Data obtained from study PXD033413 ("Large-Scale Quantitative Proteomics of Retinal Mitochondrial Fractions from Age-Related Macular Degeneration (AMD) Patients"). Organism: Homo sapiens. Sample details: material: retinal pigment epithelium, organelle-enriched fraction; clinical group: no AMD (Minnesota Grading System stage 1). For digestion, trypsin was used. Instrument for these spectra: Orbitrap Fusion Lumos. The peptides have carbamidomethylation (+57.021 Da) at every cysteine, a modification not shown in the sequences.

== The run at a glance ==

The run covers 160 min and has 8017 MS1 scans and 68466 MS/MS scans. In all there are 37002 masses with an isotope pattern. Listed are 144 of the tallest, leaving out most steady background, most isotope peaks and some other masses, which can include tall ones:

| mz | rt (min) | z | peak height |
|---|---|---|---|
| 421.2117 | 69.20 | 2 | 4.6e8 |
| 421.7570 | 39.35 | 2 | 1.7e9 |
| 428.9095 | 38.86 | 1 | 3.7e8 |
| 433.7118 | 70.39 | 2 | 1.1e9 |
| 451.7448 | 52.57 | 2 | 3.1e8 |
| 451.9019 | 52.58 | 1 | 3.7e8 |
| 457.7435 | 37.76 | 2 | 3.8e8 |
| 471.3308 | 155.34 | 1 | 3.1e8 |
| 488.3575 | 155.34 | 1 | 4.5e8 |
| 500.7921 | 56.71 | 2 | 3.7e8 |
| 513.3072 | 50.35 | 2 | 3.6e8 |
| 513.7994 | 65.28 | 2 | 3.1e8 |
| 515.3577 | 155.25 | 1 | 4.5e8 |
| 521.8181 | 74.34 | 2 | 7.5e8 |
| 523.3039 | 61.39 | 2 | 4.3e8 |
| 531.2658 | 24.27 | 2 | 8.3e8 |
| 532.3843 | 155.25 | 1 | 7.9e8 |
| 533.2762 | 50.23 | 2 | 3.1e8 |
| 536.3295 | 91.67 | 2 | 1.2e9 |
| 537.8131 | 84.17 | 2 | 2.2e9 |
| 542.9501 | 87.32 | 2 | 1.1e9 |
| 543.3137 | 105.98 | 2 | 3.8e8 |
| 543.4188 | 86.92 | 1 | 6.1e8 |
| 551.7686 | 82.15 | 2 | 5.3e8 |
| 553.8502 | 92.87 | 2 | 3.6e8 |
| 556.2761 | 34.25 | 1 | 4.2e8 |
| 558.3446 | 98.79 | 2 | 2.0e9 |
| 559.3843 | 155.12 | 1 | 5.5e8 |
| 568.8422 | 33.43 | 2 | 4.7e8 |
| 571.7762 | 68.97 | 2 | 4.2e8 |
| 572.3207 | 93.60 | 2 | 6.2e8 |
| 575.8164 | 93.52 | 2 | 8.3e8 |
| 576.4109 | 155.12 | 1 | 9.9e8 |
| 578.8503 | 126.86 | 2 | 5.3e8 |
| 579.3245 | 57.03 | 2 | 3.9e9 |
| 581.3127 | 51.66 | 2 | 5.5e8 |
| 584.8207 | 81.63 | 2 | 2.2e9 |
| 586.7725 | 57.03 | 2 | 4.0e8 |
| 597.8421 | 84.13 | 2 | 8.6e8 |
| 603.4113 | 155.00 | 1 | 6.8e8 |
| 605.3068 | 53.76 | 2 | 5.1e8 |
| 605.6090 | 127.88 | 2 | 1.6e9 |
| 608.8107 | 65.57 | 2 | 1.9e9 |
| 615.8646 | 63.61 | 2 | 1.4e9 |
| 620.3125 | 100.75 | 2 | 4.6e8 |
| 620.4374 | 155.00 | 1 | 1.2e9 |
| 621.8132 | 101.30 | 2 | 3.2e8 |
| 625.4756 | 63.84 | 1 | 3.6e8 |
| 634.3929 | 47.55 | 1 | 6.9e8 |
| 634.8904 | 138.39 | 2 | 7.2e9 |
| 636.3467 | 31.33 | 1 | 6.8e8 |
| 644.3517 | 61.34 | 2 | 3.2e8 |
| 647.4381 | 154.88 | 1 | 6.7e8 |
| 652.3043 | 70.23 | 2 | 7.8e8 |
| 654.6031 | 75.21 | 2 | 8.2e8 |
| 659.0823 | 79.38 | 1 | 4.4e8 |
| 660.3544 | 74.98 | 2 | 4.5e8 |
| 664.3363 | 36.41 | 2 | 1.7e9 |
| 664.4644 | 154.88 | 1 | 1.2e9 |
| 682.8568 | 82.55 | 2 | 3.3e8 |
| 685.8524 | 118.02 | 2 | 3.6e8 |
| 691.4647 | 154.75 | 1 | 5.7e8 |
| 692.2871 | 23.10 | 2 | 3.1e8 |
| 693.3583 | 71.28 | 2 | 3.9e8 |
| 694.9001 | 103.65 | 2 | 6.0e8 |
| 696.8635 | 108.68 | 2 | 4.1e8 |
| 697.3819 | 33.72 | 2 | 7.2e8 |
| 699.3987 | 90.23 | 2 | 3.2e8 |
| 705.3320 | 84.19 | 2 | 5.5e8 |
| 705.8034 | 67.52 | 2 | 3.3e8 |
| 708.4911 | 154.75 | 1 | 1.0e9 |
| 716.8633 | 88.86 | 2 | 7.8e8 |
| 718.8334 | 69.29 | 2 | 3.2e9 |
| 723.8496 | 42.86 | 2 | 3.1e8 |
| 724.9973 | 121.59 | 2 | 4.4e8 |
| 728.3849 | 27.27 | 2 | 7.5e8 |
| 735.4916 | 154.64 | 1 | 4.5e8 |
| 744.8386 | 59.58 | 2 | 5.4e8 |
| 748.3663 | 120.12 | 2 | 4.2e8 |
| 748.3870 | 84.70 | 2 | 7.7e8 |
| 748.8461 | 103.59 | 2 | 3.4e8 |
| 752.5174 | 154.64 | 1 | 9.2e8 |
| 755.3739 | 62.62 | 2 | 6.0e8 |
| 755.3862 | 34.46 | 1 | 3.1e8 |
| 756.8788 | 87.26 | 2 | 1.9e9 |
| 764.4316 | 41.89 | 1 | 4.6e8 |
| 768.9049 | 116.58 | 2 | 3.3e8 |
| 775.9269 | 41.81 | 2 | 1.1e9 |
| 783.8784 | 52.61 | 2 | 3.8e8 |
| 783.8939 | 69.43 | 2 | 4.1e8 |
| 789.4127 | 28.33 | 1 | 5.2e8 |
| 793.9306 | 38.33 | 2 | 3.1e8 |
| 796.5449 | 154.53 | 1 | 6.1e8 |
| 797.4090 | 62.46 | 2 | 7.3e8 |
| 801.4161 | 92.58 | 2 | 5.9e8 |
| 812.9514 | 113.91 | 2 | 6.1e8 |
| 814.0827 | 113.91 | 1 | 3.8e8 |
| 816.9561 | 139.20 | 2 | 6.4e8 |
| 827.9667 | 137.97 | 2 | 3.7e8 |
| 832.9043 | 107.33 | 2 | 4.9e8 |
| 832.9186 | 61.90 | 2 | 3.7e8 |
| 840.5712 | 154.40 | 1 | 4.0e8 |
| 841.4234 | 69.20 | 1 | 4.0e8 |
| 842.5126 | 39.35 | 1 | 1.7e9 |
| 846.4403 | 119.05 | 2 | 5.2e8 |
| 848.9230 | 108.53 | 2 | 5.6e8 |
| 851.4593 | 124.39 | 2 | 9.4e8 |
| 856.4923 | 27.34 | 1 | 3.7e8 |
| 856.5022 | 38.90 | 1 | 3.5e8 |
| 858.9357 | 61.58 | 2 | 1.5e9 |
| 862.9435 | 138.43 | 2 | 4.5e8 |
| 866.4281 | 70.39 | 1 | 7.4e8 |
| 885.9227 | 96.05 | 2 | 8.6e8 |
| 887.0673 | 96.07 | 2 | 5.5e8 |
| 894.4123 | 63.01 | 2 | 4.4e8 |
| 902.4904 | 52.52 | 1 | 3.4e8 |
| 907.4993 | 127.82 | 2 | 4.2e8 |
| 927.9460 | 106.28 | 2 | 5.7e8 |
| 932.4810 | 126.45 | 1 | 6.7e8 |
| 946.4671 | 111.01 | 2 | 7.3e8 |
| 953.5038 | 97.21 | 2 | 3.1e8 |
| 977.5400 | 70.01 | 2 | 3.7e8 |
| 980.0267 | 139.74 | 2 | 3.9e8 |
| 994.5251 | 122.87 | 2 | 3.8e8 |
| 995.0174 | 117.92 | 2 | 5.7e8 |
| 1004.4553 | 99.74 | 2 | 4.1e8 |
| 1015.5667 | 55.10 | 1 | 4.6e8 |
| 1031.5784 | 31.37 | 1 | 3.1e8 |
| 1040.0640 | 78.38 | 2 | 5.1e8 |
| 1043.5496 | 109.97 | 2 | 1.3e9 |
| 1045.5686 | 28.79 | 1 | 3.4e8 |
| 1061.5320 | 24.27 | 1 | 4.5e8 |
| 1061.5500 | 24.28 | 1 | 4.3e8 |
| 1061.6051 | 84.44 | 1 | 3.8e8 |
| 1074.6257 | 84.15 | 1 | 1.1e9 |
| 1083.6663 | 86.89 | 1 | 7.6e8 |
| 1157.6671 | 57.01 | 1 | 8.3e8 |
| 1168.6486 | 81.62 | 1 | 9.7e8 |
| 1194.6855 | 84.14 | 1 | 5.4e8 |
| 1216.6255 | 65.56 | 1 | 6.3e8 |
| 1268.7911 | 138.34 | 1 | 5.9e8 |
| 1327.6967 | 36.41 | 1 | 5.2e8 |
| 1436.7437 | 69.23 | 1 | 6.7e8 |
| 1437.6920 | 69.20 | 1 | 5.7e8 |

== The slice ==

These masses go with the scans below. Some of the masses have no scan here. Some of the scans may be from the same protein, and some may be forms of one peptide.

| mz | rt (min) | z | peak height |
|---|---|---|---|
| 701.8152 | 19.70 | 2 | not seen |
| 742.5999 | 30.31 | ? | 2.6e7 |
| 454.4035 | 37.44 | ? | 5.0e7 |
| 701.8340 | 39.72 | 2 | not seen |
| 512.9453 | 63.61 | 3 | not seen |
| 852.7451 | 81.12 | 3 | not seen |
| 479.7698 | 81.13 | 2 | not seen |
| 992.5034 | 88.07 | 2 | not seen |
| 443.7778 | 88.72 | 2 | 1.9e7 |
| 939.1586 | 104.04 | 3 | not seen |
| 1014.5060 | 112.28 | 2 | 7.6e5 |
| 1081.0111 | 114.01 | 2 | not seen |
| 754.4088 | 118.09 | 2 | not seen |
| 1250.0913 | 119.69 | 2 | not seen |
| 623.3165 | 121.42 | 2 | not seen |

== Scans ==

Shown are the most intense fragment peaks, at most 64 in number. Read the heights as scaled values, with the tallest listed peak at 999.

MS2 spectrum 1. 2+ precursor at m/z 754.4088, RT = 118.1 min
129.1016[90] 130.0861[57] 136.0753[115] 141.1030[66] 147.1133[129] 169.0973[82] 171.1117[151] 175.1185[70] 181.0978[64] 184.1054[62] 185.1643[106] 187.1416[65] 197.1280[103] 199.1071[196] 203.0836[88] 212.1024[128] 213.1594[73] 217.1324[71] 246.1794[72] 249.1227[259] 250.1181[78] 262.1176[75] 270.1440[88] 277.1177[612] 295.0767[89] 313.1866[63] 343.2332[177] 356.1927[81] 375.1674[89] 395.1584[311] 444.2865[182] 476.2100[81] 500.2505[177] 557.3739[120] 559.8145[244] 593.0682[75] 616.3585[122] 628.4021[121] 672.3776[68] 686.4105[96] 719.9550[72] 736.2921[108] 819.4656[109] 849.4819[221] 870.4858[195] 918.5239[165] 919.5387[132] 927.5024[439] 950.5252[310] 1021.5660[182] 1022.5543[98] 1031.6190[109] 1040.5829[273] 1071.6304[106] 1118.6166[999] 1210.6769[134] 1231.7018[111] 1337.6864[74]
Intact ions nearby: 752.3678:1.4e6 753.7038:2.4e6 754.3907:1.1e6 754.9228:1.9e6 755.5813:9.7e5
Candidates, best first:
- FELPATYEIGIVR (confidence 0.99)
What each peak is: 1118.6166 y10; 277.1177 b2; 950.5252 y8; 249.1227 a2; 559.8145 y10 2+; 849.4819 y7; 444.2865 y4; 1021.5660 y9; 171.1117 IG internal; 616.3585 y11 2+; 557.3739 y5; 136.0753 imm(Y); 1231.7018 y11; 185.1643 IV-CO internal; 686.4105 y6; 270.1440 PAT internal; 169.0973 PA internal; 213.1594 IV internal; 175.1185 y1; 141.1030 PA-CO internal

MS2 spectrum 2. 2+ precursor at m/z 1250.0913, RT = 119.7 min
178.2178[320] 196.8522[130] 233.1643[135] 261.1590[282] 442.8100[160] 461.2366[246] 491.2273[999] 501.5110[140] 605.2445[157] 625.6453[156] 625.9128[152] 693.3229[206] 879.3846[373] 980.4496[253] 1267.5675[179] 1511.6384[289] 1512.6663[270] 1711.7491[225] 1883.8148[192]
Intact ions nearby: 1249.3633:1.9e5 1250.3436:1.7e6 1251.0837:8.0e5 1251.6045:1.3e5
Candidates, best first:
- LFEAVDLSIDESSLTGETTPCSK (confidence 0.90)
What each peak is: 491.2273 y4; 879.3846 y8; 1511.6384 y14; 261.1590 b2; 461.2366 b4; 1711.7491 y16; 693.3229 y6; 1267.5675 y12; 233.1643 a2

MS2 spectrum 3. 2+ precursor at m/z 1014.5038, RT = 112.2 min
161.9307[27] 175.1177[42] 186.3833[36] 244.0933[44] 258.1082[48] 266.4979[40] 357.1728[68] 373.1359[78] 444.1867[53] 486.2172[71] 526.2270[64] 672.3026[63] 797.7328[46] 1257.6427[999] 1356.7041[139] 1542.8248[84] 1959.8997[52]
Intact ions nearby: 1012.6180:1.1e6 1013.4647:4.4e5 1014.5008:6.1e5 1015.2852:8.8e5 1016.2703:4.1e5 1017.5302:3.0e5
Candidates, best first:
- LDQEWVPYSTSASLYIR (confidence 0.90)
What each peak is: 1257.6427 y11; 1356.7041 y12; 1542.8248 y13; 373.1359 DQE internal; 486.2172 b4; 357.1728 b3; 672.3026 b5; 444.1867 QEW internal; 258.1082 QE internal; 244.0933 DQ internal; 175.1177 y1

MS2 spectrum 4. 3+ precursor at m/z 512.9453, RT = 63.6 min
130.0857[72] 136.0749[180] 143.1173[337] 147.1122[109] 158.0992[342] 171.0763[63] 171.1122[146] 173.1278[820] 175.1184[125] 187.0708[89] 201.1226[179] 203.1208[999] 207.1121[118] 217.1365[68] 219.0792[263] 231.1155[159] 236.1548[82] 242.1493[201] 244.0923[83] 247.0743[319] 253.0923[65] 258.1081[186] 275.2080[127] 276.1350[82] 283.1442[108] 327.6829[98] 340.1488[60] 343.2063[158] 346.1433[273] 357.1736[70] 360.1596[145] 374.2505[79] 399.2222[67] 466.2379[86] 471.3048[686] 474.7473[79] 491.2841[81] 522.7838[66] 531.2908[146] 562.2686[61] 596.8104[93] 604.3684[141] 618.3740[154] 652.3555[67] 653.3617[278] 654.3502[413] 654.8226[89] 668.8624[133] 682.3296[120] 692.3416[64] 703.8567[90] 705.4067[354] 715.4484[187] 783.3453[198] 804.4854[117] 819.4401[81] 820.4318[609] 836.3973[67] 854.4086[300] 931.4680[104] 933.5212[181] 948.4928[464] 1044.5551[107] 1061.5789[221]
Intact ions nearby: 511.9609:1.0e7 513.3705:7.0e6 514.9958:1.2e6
Candidates, best first:
- SLAGFQESILTDKK (confidence 0.99)
What each peak is: 173.1278 a2; 1061.5789 y9; 242.1493 LAG internal; 933.5212 y8; 201.1226 b2; 531.2908 y9 2+; 604.3684 y5; 668.8624 y12 2+; 275.2080 y2; 804.4854 y7; 147.1122 y1; 1044.5551 y9-NH3; 276.1350 AGF internal; 491.2841 y4; 130.0857 y1-NH3; 522.7838 y9-NH3 2+

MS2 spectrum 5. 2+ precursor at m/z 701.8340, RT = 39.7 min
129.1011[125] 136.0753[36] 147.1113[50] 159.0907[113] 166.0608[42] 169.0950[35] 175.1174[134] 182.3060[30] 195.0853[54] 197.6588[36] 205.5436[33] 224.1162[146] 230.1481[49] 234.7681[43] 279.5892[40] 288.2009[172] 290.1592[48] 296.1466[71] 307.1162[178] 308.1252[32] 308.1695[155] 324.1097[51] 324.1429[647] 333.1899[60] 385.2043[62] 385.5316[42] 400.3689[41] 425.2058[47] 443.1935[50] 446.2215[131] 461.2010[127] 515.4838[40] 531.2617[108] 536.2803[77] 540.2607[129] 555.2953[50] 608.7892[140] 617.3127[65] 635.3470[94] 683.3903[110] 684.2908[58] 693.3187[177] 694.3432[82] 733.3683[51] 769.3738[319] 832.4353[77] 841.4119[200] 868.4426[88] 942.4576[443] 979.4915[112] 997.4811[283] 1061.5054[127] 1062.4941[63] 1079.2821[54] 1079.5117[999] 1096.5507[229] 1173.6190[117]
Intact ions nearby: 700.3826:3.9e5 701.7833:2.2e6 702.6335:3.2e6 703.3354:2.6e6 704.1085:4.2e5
Candidates, best first:
- WHHTFYNELR (confidence 0.99)
What each peak is: 1079.5117 y8; 324.1429 b2; 942.4576 y7; 841.4119 y6; 693.3187 precursor-NH3 2+; 288.2009 y2; 608.7892 y9 2+; 175.1174 y1; 540.2607 y8 2+; 1061.5054 y8-H2O; 461.2010 b3; 159.0907 imm(W); 531.2617 y8-H2O 2+; 694.3432 y5; 296.1466 a2; 1062.4941 y8-NH3; 443.1935 b3-H2O; 136.0753 imm(Y)

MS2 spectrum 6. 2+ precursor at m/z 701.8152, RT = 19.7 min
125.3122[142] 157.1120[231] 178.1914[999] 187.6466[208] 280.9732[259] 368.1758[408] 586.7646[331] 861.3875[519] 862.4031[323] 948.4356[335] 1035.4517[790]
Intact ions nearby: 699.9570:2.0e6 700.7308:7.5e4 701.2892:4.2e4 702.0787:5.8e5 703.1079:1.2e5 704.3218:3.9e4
Candidates, best first:
- VMHSSPSSPSSDGK (confidence 0.90)
What each peak is: 1035.4517 y11; 861.3875 y9; 368.1758 b3; 948.4356 y10; 586.7646 y12 2+

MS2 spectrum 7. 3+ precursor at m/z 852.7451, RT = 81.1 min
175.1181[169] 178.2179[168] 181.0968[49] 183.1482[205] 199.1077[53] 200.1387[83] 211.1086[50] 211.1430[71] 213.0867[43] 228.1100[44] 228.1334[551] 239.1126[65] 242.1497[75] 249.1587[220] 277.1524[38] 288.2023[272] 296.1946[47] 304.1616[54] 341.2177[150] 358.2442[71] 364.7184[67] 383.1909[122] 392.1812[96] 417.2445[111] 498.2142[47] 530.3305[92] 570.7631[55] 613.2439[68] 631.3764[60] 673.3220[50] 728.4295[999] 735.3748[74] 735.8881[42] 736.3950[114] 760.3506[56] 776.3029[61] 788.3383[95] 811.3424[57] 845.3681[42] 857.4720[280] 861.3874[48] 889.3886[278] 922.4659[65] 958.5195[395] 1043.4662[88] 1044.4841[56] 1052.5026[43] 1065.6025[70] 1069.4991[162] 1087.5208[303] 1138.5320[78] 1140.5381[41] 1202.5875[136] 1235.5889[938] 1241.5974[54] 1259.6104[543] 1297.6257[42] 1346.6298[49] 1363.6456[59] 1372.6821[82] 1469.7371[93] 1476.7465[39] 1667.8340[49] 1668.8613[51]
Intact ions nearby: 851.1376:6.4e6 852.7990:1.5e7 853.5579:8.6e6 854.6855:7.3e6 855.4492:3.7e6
Candidates, best first:
- LYDMQHTPTPIGDETEPTIIER (confidence 0.99)
What each peak is: 728.4295 y6; 1259.6104 y11; 958.5195 y8; 857.4720 y7; 889.3886 b7; 249.1587 a2; 183.1482 PI-CO internal; 175.1181 y1; 1202.5875 y10; 383.1909 PIGD internal; 417.2445 y3; 392.1812 b3; 788.3383 b6; 1469.7371 y13; 530.3305 y4; 1372.6821 y12; 735.3748 y13 2+; 211.1430 PI internal; 364.7184 y6 2+; 239.1126 HT internal; 631.3764 y5; 1241.5974 y11-H2O; 304.1616 y2; 199.1077 TP internal; 181.0968 TP-H2O internal; 1667.8340 y15; 861.3874 a7; 498.2142 MQHT internal; 1297.6257 b11; 1140.5381 y20 2+; 277.1524 b2

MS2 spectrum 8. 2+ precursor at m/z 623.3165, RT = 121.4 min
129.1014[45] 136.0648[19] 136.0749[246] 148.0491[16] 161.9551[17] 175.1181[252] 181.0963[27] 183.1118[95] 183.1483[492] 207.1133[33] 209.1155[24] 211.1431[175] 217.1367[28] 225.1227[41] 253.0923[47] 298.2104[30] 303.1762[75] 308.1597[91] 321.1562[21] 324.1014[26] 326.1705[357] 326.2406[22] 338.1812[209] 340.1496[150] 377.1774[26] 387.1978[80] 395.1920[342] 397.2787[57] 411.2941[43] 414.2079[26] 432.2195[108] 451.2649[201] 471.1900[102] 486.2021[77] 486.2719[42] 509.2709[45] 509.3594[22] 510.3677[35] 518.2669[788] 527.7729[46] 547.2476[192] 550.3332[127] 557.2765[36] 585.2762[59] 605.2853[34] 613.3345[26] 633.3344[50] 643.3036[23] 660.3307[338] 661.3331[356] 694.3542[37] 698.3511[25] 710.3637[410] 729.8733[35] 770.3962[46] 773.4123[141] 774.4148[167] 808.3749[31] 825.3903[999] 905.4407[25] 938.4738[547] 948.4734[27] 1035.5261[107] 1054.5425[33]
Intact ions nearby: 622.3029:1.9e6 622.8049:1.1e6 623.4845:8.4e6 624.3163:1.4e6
Candidates, best first:
- (pyro)-QVPLDCVLYR (confidence 0.99)
What each peak is: 825.3903 y6; 518.2669 y8 2+; 938.4738 y7; 183.1483 PL-CO internal; 710.3637 y5; 326.1705 PLD internal; 175.1181 y1; 136.0749 imm(Y); 338.1812 y2; 451.2649 y3; 211.1431 PL internal; 550.3332 y4; 1035.5261 y8; 183.1118 a2; 308.1597 b3; 486.2021 PLDC internal; 698.3511 PLDCVL internal; 321.1562 y2-NH3
Likely interfering peptide: YCGKPYTYAYGLGLNHFVPDR, charge 4, m/z 623.55; its peaks: 324.1014 b2; 387.1978 y3; 633.3344 y5; 770.3962 y6; 1054.5425 y9

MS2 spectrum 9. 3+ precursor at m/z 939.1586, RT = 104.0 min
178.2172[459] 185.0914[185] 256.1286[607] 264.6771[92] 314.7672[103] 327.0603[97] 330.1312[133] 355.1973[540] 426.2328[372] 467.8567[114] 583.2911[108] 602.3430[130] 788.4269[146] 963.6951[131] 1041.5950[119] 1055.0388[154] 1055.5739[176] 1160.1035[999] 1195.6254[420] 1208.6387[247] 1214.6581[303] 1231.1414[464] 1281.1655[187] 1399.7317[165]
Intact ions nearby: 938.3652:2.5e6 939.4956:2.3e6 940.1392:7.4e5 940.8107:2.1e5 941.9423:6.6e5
Candidates, best first:
- (ac)-AAAVAAPLAAGGEEAAATTSVPGSPGLPGRR (confidence 0.60)
- something else (confidence 0.40)
What each peak is: 1160.1035 y25 2+; 256.1286 b3; 355.1973 b4; 1231.1414 y27 2+; 1195.6254 y26 2+; 426.2328 b5; 185.0914 b2; 1055.0388 y23 2+; 330.1312 EEA internal

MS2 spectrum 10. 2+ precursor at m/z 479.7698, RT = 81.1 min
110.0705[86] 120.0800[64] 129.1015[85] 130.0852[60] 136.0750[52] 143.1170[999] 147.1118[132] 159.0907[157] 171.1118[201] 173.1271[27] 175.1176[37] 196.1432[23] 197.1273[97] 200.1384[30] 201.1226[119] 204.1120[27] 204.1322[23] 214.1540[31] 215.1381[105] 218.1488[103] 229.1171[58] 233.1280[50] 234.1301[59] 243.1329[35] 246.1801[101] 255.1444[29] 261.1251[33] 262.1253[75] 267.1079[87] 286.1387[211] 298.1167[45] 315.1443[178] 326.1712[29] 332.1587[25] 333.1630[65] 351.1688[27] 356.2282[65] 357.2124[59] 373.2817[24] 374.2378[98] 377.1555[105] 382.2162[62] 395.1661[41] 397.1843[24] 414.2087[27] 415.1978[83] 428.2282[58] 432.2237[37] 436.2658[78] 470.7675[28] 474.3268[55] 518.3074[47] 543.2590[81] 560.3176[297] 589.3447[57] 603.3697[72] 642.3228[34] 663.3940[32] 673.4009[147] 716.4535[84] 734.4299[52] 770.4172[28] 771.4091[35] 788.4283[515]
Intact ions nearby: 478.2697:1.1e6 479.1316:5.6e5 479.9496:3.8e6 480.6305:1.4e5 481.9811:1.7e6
Candidates, best first:
- LGGWTSPLK (confidence 0.75)
- something else (confidence 0.25)
What each peak is: 143.1170 a2; 788.4283 y7; 286.1387 TSP internal; 171.1118 b2; 159.0907 imm(W); 147.1118 y1; 129.1015 y1-H2O; 130.0852 y1-NH3; 771.4091 y7-NH3; 200.1384 a3; 470.7675 precursor-H2O 2+; 770.4172 y7-H2O; 414.2087 b4

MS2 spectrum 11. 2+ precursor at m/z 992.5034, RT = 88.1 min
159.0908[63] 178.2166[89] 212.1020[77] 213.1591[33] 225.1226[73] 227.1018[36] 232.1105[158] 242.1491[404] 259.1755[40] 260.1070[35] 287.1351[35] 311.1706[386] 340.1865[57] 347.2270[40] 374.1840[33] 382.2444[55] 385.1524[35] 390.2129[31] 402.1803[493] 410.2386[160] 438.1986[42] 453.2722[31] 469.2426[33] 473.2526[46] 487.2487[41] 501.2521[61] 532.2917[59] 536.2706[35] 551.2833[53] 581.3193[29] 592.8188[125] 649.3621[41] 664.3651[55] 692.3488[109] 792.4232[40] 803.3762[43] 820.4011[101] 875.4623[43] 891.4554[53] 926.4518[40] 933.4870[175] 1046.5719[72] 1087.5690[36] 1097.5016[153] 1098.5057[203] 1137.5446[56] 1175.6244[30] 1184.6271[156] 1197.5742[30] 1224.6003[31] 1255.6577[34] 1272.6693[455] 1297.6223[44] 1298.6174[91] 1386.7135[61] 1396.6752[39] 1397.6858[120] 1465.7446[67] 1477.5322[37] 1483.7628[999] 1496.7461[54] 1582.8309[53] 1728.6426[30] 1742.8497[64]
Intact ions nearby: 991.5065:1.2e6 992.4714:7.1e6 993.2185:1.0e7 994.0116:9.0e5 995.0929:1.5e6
Candidates, best first:
- LQCVPNPELLQTEDSLK (confidence 0.99)
What each peak is: 1483.7628 y13; 402.1803 b3; 1272.6693 y11; 242.1491 b2; 311.1706 VPN internal; 933.4870 y8; 232.1105 CV-CO internal; 692.3488 y6; 820.4011 y7; 212.1020 PN internal; 225.1226 b2-NH3; 1046.5719 y9; 1465.7446 y13-H2O; 1742.8497 y15; 501.2521 b4; 1386.7135 y12; 340.1865 PEL internal; 664.3651 PNPELL internal; 551.2833 PNPEL internal; 1582.8309 y14; 473.2526 a4; 803.3762 y7-NH3; 438.1986 PNPE internal; 347.2270 y3; 227.1018 PE internal; 385.1524 b3-NH3; 260.1070 CV internal; 1255.6577 y11-NH3; 374.1840 a3; 453.2722 PELL internal; 1175.6244 y10
Likely interfering peptide: TVTNAVVTVPAYFNDSQR, charge 2, m/z 991.50; its peaks: 487.2487 b5; 1097.5016 y9; 1297.6223 y11; 1396.6752 y12

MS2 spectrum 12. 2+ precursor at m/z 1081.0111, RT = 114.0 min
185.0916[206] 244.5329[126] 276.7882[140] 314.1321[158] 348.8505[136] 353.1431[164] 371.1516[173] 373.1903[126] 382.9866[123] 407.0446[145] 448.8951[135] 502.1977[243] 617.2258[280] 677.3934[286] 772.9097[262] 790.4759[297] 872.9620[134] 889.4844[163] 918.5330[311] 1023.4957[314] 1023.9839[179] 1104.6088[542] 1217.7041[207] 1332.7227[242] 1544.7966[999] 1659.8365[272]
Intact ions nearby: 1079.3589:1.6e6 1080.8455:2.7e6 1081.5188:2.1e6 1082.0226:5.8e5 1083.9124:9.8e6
Candidates, best first:
- DPTGMDPDDIWQLSSSLKR (confidence 0.99)
What each peak is: 1544.7966 y13; 1104.6088 y9; 1023.4957 y18 2+; 918.5330 y8; 790.4759 y7; 677.3934 y6; 617.2258 b6; 1659.8365 y14; 772.9097 y13 2+; 502.1977 b5; 1332.7227 y11; 1217.7041 y10; 185.0916 a2; 371.1516 b4; 353.1431 b4-H2O; 314.1321 b3

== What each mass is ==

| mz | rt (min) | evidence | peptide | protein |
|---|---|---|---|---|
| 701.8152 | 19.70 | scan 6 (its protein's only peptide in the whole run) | VMHSSPSSPSSDGK | OSBP2 (rests on one peptide) |
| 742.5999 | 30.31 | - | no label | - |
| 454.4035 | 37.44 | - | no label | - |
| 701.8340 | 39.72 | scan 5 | WHHTFYNELR | ACTG1 (or a close relative) |
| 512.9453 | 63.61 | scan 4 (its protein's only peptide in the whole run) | SLAGFQESILTDKK | COG7 (rests on one peptide) |
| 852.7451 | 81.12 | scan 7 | LYDMQHTPTPIGDETEPTIIER | MIOS |
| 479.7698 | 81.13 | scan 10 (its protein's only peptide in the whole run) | LGGWTSPLK (uncertain) | SPMIP7, if the peptide is right (rests on one peptide) |
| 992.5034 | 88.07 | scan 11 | LQCVPNPELLQTEDSLK | VAC14 |
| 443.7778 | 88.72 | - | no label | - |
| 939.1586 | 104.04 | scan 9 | (ac)-AAAVAAPLAAGGEEAAATTSVPGSPGLPGRR (uncertain) | LRCH4, if the peptide is right |
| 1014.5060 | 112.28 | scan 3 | LDQEWVPYSTSASLYIR | BCAT1 |
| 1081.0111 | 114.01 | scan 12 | DPTGMDPDDIWQLSSSLKR | SPCS2 |
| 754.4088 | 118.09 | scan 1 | FELPATYEIGIVR | ATP13A3 |
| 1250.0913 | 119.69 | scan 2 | LFEAVDLSIDESSLTGETTPCSK | ATP2C1 |
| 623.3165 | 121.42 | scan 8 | (pyro)-QVPLDCVLYR | PMEL |